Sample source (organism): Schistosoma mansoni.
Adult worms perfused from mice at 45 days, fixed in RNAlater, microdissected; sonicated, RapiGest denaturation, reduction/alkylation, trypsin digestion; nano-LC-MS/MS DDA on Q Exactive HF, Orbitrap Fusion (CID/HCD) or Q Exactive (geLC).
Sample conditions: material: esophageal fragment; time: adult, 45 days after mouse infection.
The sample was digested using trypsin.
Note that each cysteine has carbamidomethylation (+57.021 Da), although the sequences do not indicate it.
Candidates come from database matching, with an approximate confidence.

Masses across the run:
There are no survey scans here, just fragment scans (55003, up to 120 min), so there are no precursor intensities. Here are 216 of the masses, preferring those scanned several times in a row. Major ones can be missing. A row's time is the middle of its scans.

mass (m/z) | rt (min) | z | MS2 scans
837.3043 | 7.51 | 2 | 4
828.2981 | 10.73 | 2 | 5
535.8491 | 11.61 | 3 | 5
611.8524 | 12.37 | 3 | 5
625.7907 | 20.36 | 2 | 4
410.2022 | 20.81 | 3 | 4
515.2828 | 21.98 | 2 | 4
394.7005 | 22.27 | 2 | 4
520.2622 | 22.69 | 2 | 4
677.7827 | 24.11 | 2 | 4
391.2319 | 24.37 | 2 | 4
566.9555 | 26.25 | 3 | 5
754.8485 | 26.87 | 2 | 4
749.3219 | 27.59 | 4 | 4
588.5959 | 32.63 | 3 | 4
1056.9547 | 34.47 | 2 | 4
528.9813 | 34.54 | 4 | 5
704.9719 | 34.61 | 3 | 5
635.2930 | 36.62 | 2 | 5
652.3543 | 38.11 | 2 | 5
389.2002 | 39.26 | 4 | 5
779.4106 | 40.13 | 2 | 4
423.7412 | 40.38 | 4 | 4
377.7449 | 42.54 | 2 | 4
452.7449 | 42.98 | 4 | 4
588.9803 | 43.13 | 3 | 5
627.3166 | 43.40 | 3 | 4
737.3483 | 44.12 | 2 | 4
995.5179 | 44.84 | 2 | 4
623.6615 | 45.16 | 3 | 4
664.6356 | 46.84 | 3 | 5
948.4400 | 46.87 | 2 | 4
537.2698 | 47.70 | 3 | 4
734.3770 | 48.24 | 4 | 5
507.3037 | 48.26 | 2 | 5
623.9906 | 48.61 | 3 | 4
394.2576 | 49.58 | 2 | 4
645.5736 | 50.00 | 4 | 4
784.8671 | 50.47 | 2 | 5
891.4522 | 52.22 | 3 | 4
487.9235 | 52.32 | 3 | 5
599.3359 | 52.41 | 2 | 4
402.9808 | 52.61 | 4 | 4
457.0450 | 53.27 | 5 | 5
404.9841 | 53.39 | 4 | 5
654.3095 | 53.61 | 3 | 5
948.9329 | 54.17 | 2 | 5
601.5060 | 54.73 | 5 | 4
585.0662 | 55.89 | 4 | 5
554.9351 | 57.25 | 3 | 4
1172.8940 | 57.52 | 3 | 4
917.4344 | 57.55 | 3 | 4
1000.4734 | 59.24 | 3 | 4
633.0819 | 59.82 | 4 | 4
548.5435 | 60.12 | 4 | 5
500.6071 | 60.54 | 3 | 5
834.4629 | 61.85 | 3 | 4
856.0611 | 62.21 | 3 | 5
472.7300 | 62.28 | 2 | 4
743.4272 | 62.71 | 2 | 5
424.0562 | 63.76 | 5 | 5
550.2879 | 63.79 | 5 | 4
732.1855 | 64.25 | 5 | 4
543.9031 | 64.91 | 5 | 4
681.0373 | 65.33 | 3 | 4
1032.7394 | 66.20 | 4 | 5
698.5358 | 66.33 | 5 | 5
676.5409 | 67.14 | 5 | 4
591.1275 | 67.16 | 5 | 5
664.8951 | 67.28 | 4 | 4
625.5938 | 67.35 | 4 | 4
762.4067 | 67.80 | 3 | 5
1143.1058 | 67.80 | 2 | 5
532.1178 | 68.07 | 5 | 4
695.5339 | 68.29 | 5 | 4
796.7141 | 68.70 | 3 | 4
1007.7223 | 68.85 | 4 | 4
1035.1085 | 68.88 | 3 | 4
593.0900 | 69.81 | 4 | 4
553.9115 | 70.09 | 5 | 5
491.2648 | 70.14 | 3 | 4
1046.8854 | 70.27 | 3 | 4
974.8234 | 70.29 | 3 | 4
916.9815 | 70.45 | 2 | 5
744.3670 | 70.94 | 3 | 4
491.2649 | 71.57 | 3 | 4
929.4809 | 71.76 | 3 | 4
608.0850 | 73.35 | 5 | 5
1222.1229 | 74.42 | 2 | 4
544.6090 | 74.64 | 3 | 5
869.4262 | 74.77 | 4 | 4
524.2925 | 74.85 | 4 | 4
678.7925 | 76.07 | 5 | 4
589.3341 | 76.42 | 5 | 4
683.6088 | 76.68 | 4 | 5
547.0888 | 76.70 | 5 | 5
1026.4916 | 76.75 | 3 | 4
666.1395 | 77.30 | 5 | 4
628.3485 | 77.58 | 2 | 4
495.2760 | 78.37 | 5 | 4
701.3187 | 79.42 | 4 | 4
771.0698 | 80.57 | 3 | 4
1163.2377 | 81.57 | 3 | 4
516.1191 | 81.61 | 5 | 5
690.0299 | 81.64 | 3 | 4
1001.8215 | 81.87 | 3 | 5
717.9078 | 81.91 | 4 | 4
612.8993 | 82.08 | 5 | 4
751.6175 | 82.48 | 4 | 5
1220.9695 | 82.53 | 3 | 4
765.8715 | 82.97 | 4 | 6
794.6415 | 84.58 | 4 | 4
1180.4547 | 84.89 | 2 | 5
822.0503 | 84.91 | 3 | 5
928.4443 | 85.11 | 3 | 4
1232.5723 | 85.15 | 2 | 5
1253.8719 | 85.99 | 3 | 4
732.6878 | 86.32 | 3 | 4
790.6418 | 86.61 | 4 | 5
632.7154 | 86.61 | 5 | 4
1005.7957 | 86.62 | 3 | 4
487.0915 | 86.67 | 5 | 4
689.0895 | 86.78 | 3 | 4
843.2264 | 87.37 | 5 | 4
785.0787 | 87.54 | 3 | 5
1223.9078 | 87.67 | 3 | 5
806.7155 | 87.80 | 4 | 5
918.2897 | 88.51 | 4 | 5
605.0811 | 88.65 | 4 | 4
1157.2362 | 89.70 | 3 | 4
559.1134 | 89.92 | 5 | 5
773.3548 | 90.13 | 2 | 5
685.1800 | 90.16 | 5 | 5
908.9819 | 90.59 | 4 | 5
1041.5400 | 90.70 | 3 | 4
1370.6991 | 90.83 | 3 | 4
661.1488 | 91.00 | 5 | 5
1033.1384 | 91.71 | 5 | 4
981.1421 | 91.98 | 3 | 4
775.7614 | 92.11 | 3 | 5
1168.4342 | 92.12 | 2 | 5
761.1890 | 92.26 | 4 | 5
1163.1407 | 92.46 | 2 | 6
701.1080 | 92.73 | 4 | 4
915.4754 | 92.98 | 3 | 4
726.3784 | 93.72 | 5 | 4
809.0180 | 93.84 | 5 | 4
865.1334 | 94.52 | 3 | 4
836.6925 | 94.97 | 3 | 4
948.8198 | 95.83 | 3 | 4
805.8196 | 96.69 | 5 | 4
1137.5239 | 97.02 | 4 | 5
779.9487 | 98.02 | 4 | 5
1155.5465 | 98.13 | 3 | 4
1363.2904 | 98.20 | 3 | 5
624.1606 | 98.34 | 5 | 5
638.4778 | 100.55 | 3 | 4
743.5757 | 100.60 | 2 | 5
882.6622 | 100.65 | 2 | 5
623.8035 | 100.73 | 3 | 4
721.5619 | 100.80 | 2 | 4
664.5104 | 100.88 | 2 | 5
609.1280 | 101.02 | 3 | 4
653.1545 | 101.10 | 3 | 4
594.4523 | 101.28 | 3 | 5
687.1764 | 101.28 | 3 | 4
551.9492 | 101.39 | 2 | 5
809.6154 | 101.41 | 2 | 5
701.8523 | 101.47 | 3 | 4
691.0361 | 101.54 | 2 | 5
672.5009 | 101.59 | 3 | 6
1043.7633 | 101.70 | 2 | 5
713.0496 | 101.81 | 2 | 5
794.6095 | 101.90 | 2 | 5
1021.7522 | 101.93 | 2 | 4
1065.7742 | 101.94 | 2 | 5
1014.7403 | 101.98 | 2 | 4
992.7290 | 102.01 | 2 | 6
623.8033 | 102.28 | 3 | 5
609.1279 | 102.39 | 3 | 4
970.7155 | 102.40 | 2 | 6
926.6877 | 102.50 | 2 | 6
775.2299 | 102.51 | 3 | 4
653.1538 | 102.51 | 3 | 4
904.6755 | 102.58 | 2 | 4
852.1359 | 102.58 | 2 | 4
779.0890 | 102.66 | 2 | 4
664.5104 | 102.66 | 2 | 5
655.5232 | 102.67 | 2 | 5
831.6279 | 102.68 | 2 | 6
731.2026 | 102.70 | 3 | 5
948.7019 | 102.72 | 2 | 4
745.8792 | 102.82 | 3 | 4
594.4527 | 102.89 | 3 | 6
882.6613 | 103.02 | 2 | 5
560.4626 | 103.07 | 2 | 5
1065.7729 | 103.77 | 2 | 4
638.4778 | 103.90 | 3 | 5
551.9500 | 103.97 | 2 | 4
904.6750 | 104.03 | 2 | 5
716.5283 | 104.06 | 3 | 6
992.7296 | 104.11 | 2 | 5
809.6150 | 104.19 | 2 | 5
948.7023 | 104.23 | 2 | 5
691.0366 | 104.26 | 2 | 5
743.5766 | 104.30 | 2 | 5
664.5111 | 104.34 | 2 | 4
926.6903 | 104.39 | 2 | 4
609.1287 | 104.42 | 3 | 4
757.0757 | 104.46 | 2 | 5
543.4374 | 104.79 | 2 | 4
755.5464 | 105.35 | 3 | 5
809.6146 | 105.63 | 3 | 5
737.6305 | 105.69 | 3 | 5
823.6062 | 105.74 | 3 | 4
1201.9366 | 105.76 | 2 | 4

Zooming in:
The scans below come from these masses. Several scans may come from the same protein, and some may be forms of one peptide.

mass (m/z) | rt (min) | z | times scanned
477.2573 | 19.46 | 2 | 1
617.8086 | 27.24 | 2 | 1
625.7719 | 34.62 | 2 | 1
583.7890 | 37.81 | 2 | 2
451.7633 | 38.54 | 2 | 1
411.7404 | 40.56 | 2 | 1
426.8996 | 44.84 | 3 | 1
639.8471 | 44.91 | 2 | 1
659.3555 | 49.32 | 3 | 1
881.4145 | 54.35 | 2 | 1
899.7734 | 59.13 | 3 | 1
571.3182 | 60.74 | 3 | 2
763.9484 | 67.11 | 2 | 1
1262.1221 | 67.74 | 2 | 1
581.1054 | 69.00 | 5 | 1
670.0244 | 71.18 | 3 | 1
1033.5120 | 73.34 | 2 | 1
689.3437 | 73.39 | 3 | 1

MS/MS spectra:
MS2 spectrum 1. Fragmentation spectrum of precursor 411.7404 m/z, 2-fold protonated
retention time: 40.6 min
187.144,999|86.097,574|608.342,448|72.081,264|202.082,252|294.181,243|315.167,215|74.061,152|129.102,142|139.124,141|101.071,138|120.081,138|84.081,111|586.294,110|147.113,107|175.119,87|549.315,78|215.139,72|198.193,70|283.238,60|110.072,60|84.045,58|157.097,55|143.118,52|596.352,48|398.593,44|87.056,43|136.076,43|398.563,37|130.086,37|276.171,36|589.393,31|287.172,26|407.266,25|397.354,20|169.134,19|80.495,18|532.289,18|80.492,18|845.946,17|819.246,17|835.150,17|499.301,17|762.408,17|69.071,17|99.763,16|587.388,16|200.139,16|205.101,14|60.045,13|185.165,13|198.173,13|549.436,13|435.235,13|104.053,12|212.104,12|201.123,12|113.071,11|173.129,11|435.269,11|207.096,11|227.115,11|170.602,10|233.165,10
Candidate sequences:
1. TISNIFK: 45%
Protein: Alpha-MPP (A0A3Q0KJC3), if the peptide is right
Annotation: 60.045 [imm. S], 74.061 [a1], 84.081 [imm. K-NH3], 86.097 [imm. L/I], 87.056 [imm. N], 120.081 [imm. F], 129.102 [y1-H2O], 130.086 [y1-NH3], 147.113 [y1], 173.129 [internal IS-CO], 187.144 [a2], 201.123 [internal IS], 202.082 [internal SN], 215.139 [b2], 276.171 [y2-H2O], 294.181 [y2], 315.167 [internal ISN], 407.266 [y3], 608.342 [y5]

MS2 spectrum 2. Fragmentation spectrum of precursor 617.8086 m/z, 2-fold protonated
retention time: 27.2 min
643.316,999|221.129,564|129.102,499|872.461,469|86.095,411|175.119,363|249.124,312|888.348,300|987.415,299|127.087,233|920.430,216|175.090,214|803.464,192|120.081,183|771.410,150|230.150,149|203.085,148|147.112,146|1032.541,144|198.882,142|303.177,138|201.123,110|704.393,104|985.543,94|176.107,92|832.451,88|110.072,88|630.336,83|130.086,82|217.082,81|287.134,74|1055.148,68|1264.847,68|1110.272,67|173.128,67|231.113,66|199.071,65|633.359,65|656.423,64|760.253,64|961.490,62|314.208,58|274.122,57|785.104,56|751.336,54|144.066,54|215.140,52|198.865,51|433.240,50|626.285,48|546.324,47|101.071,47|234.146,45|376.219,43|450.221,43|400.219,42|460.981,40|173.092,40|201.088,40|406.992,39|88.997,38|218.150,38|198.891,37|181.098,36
Candidate sequences:
1. AMAEAQSIATNK: 98%
Protein: Branchpoint-bridging protein (G4VNH1)
Annotation: 86.095 [imm. L/I], 101.071 [imm. Q], 129.102 [y1-H2O], 130.086 [y1-NH3], 147.112 [y1], 175.090 [a2], 203.085 [b2], 274.122 [b3], 433.240 [y4], 546.324 [y5], 633.359 [y6], 832.451 [y8], 961.490 [y9], 1032.541 [y10]

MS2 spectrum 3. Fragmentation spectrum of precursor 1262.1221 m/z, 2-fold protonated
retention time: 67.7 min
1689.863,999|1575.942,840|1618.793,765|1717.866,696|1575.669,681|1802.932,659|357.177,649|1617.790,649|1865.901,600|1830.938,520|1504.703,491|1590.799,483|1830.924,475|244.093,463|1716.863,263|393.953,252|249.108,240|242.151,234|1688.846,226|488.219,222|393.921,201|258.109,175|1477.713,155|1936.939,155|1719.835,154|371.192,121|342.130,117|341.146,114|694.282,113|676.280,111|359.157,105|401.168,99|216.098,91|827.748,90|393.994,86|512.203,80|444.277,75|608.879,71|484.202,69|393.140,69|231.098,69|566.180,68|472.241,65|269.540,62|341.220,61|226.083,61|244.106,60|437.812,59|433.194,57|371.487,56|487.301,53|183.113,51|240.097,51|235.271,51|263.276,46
Candidate sequences:
1. NEIMVAPDRDYSLIVIQETSTE: 90%
Protein: Dynein light chain roadblock (Q15ET8)
Annotation: 216.098 [a2], 226.083 [b2-H2O], 231.098 [y2-H2O], 244.093 [b2], 249.108 [y2], 341.146 [internal QET-H2O], 341.220 [internal VIQ], 357.177 [b3], 359.157 [internal QET], 371.192 [internal IQE], 472.241 [internal IQET], 488.219 [b4], 676.280 [y6-H2O], 694.282 [y6], 1504.703 [b13], 1617.790 [b14], 1618.793 [b14 iso1], 1716.863 [b15], 1865.901 [y16], 1936.939 [y17]

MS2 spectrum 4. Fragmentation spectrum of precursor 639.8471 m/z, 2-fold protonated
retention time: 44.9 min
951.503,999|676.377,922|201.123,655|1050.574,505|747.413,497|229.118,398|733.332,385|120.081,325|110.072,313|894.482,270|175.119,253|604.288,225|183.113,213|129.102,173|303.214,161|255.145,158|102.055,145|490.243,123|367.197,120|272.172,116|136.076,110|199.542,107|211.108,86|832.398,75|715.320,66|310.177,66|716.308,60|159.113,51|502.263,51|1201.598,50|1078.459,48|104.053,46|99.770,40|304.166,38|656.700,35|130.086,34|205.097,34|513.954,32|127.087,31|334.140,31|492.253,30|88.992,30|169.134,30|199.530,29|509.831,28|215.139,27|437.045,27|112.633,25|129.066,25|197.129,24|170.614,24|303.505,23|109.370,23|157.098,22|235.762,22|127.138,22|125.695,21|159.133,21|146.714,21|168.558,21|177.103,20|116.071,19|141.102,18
Candidate sequences:
1. EVVGFAPFEKR: 99%
Protein: Large ribosomal subunit protein eL36 (Q15ET2)
Annotation: 102.055 [a1], 120.081 [imm. F], 129.102 [internal VG-CO], 157.098 [internal VG], 175.119 [y1], 177.103 [internal GF-CO], 201.123 [a2], 205.097 [internal GF], 211.108 [b2-H2O], 229.118 [b2], 303.214 [y2], 304.166 [internal VGF], 310.177 [b3-H2O], 367.197 [b4-H2O], 502.263 [internal PFEK], 676.377 [y5], 747.413 [y6], 894.482 [y7], 951.503 [y8], 1050.574 [y9]

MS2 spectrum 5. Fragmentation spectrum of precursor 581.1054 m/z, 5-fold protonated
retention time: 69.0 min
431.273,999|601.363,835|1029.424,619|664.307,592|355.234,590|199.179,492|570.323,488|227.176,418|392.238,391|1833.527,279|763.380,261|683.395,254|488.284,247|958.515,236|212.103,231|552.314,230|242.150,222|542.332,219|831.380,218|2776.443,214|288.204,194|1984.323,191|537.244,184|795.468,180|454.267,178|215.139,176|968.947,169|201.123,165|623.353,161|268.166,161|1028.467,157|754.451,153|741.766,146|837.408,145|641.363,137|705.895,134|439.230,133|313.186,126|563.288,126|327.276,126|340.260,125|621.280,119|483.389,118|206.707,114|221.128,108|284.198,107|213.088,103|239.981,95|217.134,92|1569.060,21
Candidate sequences:
1. LAGLSGALAVIASAYGAHGFRDEQDKQR: 60%
Protein: Transmembrane protein 256 homolog (G4VS51), if the peptide is right
Annotation: 242.150 [b3], 284.198 [internal LAV], 313.186 [internal GALA], 355.234 [b4], 431.273 [y3], 542.332 [a7], 552.314 [b7-H2O], 570.323 [b7], 754.451 [b9]

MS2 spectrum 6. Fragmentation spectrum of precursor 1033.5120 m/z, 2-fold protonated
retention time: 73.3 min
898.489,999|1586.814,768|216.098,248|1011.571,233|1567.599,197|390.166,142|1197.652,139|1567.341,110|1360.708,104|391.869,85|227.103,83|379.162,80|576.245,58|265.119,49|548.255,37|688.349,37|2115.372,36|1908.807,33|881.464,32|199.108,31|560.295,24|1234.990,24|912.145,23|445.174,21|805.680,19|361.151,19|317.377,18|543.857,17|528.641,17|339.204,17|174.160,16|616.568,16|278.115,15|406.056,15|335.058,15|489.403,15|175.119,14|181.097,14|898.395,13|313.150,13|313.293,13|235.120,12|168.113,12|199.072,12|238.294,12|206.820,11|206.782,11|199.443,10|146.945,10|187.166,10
Candidate sequences:
1. TNYTPEYWIPIQWAQR: 99%
Protein: Bestrophin homolog (A0A5K4EY29)
Annotation: 175.119 [y1], 181.097 [internal TP-H2O], 199.072 [b2-NH3], 199.108 [internal TP], 216.098 [b2], 227.103 [internal PE], 265.119 [internal YT], 278.115 [internal NY], 339.204 [internal PIQ], 361.151 [b3-H2O], 379.162 [b3], 390.166 [internal PEY], 560.295 [y4], 576.245 [internal PEYW], 688.349 [y5], 881.464 [y7-NH3], 898.489 [y7], 1011.571 [y8], 1197.652 [y9], 1360.708 [y10], 1586.814 [y12]

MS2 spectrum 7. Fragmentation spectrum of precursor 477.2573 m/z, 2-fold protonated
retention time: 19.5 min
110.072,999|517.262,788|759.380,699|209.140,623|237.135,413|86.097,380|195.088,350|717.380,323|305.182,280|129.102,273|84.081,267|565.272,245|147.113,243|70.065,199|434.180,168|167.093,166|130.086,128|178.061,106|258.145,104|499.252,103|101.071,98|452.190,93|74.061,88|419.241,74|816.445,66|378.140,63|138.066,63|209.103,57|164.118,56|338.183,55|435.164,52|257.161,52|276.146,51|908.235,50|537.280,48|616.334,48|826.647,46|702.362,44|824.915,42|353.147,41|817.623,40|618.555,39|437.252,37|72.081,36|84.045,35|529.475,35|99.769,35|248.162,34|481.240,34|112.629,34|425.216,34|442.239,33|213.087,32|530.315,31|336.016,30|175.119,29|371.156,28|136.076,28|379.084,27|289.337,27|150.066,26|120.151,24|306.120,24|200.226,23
Candidate sequences:
1. HVTVPDGTK: 99%
Protein: Putative rab-18 (G4V7H8)
Annotation: 70.065 [imm. P], 72.081 [imm. V], 74.061 [imm. T], 84.081 [imm. K-NH3], 110.072 [imm. H], 129.102 [y1-H2O], 130.086 [y1-NH3], 147.113 [y1], 209.140 [a2], 213.087 [internal PD], 237.135 [b2], 248.162 [y2], 305.182 [y3], 338.183 [b3], 371.156 [internal PDGT], 419.241 [b4-H2O], 437.252 [b4], 499.252 [y5-H2O], 517.262 [y5], 616.334 [y6], 717.380 [y7], 816.445 [y8]

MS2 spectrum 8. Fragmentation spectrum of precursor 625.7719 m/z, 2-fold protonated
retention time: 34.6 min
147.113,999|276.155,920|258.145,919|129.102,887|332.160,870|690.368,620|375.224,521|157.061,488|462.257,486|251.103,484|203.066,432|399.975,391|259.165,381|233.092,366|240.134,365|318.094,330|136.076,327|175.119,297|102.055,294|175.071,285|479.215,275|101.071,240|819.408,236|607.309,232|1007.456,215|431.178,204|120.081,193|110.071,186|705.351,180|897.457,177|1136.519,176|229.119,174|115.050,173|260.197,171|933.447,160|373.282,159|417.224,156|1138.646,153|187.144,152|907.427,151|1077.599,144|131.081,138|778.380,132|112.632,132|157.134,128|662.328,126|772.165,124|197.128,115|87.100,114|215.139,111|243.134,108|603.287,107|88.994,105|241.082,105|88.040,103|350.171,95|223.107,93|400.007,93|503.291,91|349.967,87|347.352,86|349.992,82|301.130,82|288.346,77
Candidate sequences:
1. SDDNESDDLLK: 99%
Protein: Bestrophin homolog (A0A5K4EY29)
Annotation: 88.040 [imm. D], 102.055 [imm. E], 129.102 [y1-H2O], 147.113 [y1], 175.071 [a2], 203.066 [b2], 260.197 [y2], 318.094 [b3], 373.282 [y3], 690.368 [y6], 819.408 [y7], 933.447 [y8]

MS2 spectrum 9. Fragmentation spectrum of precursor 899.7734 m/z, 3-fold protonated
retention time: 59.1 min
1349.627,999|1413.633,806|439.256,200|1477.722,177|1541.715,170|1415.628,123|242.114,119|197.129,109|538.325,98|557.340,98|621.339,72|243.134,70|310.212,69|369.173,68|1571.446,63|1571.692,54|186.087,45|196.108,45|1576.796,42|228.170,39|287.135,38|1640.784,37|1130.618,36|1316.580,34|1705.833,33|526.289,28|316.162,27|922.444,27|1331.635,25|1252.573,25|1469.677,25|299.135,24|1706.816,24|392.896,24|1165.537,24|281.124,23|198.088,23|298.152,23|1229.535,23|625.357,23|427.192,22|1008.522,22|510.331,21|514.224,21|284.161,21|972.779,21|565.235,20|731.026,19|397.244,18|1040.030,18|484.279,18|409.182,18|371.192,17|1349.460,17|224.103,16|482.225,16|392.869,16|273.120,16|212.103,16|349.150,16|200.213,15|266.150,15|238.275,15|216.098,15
Candidate sequences:
1. GTTGQSSPVIEVKPSFCWDSM(ox)LVR: 90%
Protein: Transmembrane protein 256 homolog (G4VS51)
Annotation: 242.114 [b3-H2O], 266.150 [internal SPV-H2O], 273.120 [internal GQS], 284.161 [internal SPV], 287.135 [internal TGQ], 299.135 [b4-H2O], 310.212 [internal PVI], 371.192 [internal SSPV], 397.244 [internal SPVI], 427.192 [b5-H2O], 439.256 [internal PVIE], 514.224 [b6-H2O], 538.325 [internal PVIEV], 557.340 [y5-CH4SO], 621.339 [y5], 922.444 [y7], 1040.030 [y17++], 1229.535 [y9], 1252.573 [y10-CH4SO], 1316.580 [y10], 1349.627 [y11-CH4SO], 1413.633 [y11], 1477.722 [y12-CH4SO], 1541.715 [y12], 1576.796 [y13-CH4SO], 1640.784 [y13], 1705.833 [y14-CH4SO]

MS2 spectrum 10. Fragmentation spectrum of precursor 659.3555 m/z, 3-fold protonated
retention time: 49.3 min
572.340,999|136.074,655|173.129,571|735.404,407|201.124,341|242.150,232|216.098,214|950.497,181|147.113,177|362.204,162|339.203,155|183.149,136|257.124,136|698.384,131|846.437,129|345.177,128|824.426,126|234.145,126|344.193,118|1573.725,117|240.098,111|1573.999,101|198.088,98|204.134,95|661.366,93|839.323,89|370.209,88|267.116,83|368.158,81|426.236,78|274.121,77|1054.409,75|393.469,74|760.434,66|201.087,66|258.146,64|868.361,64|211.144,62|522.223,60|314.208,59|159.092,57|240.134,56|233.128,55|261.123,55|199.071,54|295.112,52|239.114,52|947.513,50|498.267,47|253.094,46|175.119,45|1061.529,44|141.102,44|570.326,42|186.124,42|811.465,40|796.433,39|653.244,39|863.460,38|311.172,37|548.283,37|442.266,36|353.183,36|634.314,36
Candidate sequences:
1. SILQQQLSQSQYPIQSK: 99%
Protein: Bestrophin homolog (A0A5K4EY29)
Annotation: 136.074 [imm. Y], 147.113 [y1], 173.129 [a2], 183.149 [internal PI-CO], 198.088 [internal SQ-H2O], 201.124 [b2], 211.144 [internal PI], 216.098 [internal SQ], 233.128 [internal YP-CO], 234.145 [y2], 242.150 [internal LQ], 257.124 [internal QQ], 261.123 [internal YP], 314.208 [b3], 339.203 [internal PIQ], 344.193 [y3-H2O], 345.177 [y3-NH3], 362.204 [y3], 370.209 [internal LQQ], 426.236 [internal PIQS], 442.266 [b4], 498.267 [internal LQQQ], 570.326 [b5], 572.340 [y5], 698.384 [b6], 735.404 [y6], 811.465 [b7], 846.437 [y7-NH3], 863.460 [y7], 950.497 [y8], 1061.529 [y9-NH3]

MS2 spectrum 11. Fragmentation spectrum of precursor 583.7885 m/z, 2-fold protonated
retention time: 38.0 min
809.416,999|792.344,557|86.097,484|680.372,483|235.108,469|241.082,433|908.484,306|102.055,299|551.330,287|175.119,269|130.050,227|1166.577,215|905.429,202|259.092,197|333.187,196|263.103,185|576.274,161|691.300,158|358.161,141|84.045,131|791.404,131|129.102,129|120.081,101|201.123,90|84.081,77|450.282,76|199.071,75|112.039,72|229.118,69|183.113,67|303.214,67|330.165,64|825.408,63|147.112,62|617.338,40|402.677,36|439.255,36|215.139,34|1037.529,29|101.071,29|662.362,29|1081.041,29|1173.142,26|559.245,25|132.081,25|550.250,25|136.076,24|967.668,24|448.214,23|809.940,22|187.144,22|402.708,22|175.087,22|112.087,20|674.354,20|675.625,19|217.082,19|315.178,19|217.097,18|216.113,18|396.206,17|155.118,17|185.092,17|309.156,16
Candidate sequences:
1. (ac)-SEVEETFKR: 99%
Protein: Dynein light chain roadblock (Q15ET8)
Annotation: 84.045 [imm. E-H2O], 84.081 [imm. K-NH3], 102.055 [a1], 112.087 [imm. R-NH3], 120.081 [imm. F], 130.050 [b1], 175.119 [y1], 201.123 [internal EV-CO], 229.118 [internal EV], 241.082 [b2-H2O], 259.092 [b2], 303.214 [y2], 330.165 [a3], 358.161 [b3], 396.206 [y6-H2O++], 450.282 [y3], 551.330 [y4], 662.362 [y5-H2O], 680.372 [y5], 791.404 [y6-H2O], 809.416 [y6], 908.484 [y7], 1037.529 [y8], 1166.577 [precursor]
Looks chimeric with: DFITDQDGTR [z=2] - 263.103 [b2], 333.187 [y3], 448.214 [y4], 576.274 [y5], 691.300 [y6], 792.344 [y7], 905.429 [y8]

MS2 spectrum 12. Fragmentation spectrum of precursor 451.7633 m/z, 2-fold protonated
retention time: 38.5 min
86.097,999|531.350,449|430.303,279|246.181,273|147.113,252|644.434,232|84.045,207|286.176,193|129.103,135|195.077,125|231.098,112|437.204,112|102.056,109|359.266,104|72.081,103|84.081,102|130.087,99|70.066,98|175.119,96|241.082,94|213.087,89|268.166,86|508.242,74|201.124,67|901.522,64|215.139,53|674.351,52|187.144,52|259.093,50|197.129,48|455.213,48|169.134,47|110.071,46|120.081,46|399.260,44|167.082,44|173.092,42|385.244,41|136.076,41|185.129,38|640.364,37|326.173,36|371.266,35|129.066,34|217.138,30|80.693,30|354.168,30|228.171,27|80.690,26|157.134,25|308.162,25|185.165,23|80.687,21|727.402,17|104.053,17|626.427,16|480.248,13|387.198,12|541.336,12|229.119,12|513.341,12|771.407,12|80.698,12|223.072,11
Candidate sequences:
1. EELTAIVK: 99%
Protein: Large ribosomal subunit protein eL36 (Q15ET2)
Annotation: 72.081 [imm. V], 84.045 [imm. E-H2O], 84.081 [imm. K-NH3], 86.097 [imm. L/I], 102.056 [a1], 129.103 [y1-H2O], 130.087 [y1-NH3], 147.113 [y1], 157.134 [internal AI-CO], 173.092 [internal TA], 185.129 [internal AI], 187.144 [internal LT-CO], 197.129 [internal LT-H2O], 215.139 [internal LT], 228.171 [y2-H2O], 231.098 [a2], 241.082 [b2-H2O], 246.181 [y2], 259.093 [b2], 268.166 [internal LTA-H2O], 286.176 [internal LTA], 354.168 [b3-H2O], 359.266 [y3], 385.244 [internal TAIV], 399.260 [internal LTAI], 430.303 [y4], 455.213 [b4-H2O], 513.341 [y5-H2O], 531.350 [y5], 626.427 [y6-H2O], 644.434 [y6]

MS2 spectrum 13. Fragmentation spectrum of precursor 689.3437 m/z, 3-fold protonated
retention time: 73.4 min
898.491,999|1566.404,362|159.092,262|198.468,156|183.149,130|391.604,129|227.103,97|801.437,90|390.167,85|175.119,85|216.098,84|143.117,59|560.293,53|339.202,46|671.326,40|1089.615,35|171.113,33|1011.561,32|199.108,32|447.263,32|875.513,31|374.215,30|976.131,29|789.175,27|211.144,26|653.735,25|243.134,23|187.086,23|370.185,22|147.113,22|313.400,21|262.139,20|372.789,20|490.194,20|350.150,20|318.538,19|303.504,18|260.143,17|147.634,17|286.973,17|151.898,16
The same neutral mass as scan 6, at another charge and at about the same time. Shared peaks include that scan's b2, y1, y4 and y7.
Candidate sequences:
1. TNYTPEYWIPIQWAQR: 90%
Protein: Bestrophin homolog (A0A5K4EY29)
Annotation: 159.092 [imm. W], 171.113 [internal TP-CO], 175.119 [y1], 183.149 [internal IP-CO], 199.108 [internal TP], 211.144 [internal IP], 216.098 [b2], 227.103 [internal PE], 339.202 [internal PIQ], 350.150 [internal YW], 374.215 [y3], 390.167 [internal PEY], 560.293 [y4], 671.326 [y5-NH3], 801.437 [y6], 898.491 [y7]

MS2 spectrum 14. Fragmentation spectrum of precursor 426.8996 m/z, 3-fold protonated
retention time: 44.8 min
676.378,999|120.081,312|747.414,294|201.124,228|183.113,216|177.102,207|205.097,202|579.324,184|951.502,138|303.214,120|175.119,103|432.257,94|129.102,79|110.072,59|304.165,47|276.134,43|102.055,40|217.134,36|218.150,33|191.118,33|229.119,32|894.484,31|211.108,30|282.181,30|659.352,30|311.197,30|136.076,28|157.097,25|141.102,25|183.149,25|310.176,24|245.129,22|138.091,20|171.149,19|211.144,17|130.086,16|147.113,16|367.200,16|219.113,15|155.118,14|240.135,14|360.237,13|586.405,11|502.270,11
The same neutral mass as scan 4, at another charge and at about the same time. The peaks in common include scan 4's b2, y1, y2, y5, y6, y7 and y8.
Candidate sequences:
1. EVVGFAPFEKR: 99%
Protein: Large ribosomal subunit protein eL36 (Q15ET2)
Annotation: 102.055 [a1], 120.081 [imm. F], 129.102 [internal VG-CO], 157.097 [internal VG], 175.119 [y1], 177.102 [internal GF-CO], 191.118 [internal FA-CO], 201.124 [a2], 205.097 [internal GF], 211.108 [b2-H2O], 217.134 [internal PF-CO], 219.113 [internal FA], 229.119 [b2], 245.129 [internal PF], 276.134 [internal GFA], 303.214 [y2], 304.165 [internal VGF], 310.176 [b3-H2O], 367.200 [b4-H2O], 432.257 [y3], 502.270 [internal PFEK], 579.324 [y4], 659.352 [y5-NH3], 676.378 [y5], 747.414 [y6], 894.484 [y7], 951.502 [y8]

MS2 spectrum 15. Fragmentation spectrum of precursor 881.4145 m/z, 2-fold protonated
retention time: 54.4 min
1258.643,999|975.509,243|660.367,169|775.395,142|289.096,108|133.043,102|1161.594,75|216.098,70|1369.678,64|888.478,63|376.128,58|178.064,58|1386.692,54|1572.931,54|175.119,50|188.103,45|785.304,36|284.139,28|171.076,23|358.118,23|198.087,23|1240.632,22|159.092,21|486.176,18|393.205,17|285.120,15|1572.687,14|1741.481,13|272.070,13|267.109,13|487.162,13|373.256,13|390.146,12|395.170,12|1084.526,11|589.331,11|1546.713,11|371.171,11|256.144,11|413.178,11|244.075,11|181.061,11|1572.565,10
Candidate sequences:
1. NTCQPWSIDASEVVR: 99%
Protein: Bestrophin homolog (A0A5K4EY29)
Annotation: 133.043 [imm. C(cam)], 159.092 [imm. W], 175.119 [y1], 188.103 [a2], 198.087 [b2-H2O], 216.098 [b2], 256.144 [internal PW-CO], 284.139 [internal PW], 289.096 [internal CQ], 358.118 [b3-H2O], 371.171 [internal PWS], 373.256 [y3], 376.128 [b3], 390.146 [internal TCQ], 486.176 [b4-H2O], 487.162 [b4-NH3], 589.331 [y5], 660.367 [y6], 775.395 [y7], 888.478 [y8], 975.509 [y9], 1161.594 [y10], 1240.632 [y11-H2O], 1258.643 [y11], 1369.678 [y12-NH3], 1386.692 [y12]

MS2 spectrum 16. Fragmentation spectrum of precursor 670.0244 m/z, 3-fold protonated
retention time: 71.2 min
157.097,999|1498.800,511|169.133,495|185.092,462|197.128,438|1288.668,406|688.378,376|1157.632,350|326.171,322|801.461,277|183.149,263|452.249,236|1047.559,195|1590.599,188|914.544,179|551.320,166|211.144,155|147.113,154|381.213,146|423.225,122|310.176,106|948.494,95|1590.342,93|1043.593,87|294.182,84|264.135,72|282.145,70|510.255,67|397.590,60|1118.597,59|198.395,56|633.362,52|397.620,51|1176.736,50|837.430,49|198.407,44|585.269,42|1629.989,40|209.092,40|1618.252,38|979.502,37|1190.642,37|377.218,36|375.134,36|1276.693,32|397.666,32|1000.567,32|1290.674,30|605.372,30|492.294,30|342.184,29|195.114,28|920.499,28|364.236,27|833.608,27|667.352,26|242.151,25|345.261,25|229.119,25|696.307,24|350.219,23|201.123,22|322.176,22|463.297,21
Candidate sequences:
1. SPPVEPIMNELLHVAAYK: 99%
Protein: Alpha-MPP (A0A3Q0KJC3)
Annotation: 147.113 [y1], 157.097 [a2], 169.133 [internal PV-CO], 183.149 [internal PI-CO], 185.092 [b2], 195.114 [internal PP], 197.128 [internal PV], 201.123 [internal VE-CO], 211.144 [internal PI], 229.119 [internal VE], 242.151 [internal VAA], 264.135 [b3-H2O], 282.145 [b3], 294.182 [internal PPV], 310.176 [y2], 326.171 [internal PVE], 342.184 [internal PIM], 350.219 [internal LHV], 364.236 [internal LLH], 375.134 [internal MNE], 381.213 [b4], 423.225 [internal PPVE], 452.249 [y4], 510.255 [b5], 551.320 [y5], 585.269 [internal PIMNE], 633.362 [internal PPVEPI], 667.352 [internal PVEPIM], 688.378 [y6], 801.461 [y7], 914.544 [y8], 1043.593 [y9], 1157.632 [y10], 1288.668 [y11], 1498.800 [y13]

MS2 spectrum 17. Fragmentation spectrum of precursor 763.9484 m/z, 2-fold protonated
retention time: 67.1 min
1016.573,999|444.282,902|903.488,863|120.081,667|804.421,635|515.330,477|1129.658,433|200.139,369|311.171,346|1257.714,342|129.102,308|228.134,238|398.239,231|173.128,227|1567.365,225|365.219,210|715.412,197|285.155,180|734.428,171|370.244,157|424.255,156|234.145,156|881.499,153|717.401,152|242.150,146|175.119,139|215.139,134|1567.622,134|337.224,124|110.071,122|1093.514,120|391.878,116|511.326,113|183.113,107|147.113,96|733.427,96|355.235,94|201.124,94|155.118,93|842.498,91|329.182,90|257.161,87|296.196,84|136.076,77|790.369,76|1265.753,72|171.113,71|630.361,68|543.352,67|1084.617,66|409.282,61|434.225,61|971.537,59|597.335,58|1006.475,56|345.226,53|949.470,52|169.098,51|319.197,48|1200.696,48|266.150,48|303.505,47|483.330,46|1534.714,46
Candidate sequences:
1. GVIGAIIVSSDGIAVR: 99%
Protein: Dynein light chain roadblock (Q15ET8)
Annotation: 129.102 [a2], 171.113 [internal IG], 175.119 [y1], 242.150 [internal IGA], 257.161 [y2-NH3], 345.226 [y3], 355.235 [internal IGAI], 370.244 [a5], 398.239 [b5], 483.330 [a6], 511.326 [b6], 515.330 [y5], 630.361 [y6], 804.421 [y8], 903.488 [y9], 1016.573 [y10], 1129.658 [y11], 1200.696 [y12], 1257.714 [y13]

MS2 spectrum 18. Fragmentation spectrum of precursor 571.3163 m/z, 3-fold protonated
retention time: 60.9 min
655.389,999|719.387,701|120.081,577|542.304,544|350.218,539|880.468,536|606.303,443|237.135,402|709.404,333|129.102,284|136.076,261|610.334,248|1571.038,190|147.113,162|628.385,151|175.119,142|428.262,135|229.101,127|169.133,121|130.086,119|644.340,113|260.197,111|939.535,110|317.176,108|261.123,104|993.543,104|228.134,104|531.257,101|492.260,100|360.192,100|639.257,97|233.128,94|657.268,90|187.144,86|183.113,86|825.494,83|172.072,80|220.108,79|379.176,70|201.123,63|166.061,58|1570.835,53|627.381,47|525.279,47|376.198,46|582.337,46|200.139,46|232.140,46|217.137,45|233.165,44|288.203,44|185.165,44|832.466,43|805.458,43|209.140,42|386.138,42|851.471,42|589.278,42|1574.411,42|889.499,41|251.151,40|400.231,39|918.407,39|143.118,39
Candidate sequences:
1. VHLPYVNGILNLM(ox)GR: 99%
Protein: Transmembrane protein 256 homolog (G4VS51)
Annotation: 136.076 [imm. Y], 172.072 [internal NG], 175.119 [y1], 200.139 [internal LN-CO], 209.140 [a2], 228.134 [internal LN], 232.140 [y2], 233.128 [internal PY-CO], 237.135 [b2], 251.151 [internal HL], 261.123 [internal PY], 350.218 [b3], 360.192 [internal PYV], 379.176 [y3], 428.262 [y4-CH4SO], 492.260 [y4], 531.257 [internal PYVNG], 542.304 [y5-CH4SO], 582.337 [a5], 589.278 [y5-NH3], 606.303 [y5], 610.334 [b5], 644.340 [internal PYVNGI], 655.389 [y6-CH4SO], 709.404 [b6], 719.387 [y6], 825.494 [y8-CH4SO], 832.466 [y7], 880.468 [b8], 889.499 [y8], 939.535 [y9-CH4SO], 993.543 [b9]

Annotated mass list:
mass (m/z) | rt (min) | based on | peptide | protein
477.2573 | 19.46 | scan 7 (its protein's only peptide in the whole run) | HVTVPDGTK | Putative rab-18 (G4V7H8) (rests on one peptide)
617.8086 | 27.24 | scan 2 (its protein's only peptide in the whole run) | AMAEAQSIATNK | Branchpoint-bridging protein (G4VNH1) (rests on one peptide)
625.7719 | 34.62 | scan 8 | SDDNESDDLLK | Bestrophin homolog (A0A5K4EY29)
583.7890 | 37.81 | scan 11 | (ac)-SEVEETFKR | Dynein light chain roadblock (Q15ET8)
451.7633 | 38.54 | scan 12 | EELTAIVK | Large ribosomal subunit protein eL36 (Q15ET2)
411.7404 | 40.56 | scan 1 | TISNIFK (only a guess) | Alpha-MPP (A0A3Q0KJC3), if the peptide is right
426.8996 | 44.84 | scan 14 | EVVGFAPFEKR | Large ribosomal subunit protein eL36 (Q15ET2)
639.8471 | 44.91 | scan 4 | EVVGFAPFEKR | Large ribosomal subunit protein eL36 (Q15ET2)
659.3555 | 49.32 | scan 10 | SILQQQLSQSQYPIQSK | Bestrophin homolog (A0A5K4EY29)
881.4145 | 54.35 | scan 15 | NTCQPWSIDASEVVR | Bestrophin homolog (A0A5K4EY29)
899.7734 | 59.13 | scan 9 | GTTGQSSPVIEVKPSFCWDSM(ox)LVR | Transmembrane protein 256 homolog (G4VS51)
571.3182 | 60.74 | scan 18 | VHLPYVNGILNLM(ox)GR | Transmembrane protein 256 homolog (G4VS51)
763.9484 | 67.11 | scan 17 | GVIGAIIVSSDGIAVR | Dynein light chain roadblock (Q15ET8)
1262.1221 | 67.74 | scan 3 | NEIMVAPDRDYSLIVIQETSTE | Dynein light chain roadblock (Q15ET8)
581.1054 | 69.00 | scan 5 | LAGLSGALAVIASAYGAHGFRDEQDKQR (uncertain) | Transmembrane protein 256 homolog (G4VS51), if the peptide is right
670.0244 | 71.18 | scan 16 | SPPVEPIMNELLHVAAYK | Alpha-MPP (A0A3Q0KJC3)
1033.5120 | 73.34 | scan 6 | TNYTPEYWIPIQWAQR | Bestrophin homolog (A0A5K4EY29)
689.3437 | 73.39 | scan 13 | TNYTPEYWIPIQWAQR | Bestrophin homolog (A0A5K4EY29)

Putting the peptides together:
- Scans 3, 11 and 17: 3 peptides of Dynein light chain roadblock (Q15ET8). These scans cover residues 2-10, 16-31 and 76-97 of its 97 residues.
- Scans 4, 12 and 14: 2 peptides of Large ribosomal subunit protein eL36 (Q15ET2). These scans cover residues 48-58 and 90-97 of its 102 residues.
- Scans 6, 8, 10, 13 and 15: 4 peptides of Bestrophin homolog (A0A5K4EY29). These scans cover residues 185-199, 205-221, 311-326 and 478-488 of its 570 residues.
- Scans 9 and 18: 2 peptides of Transmembrane protein 256 homolog (G4VS51). These scans cover residues 2-40 of its 143 residues. Scan 5 may belong here too.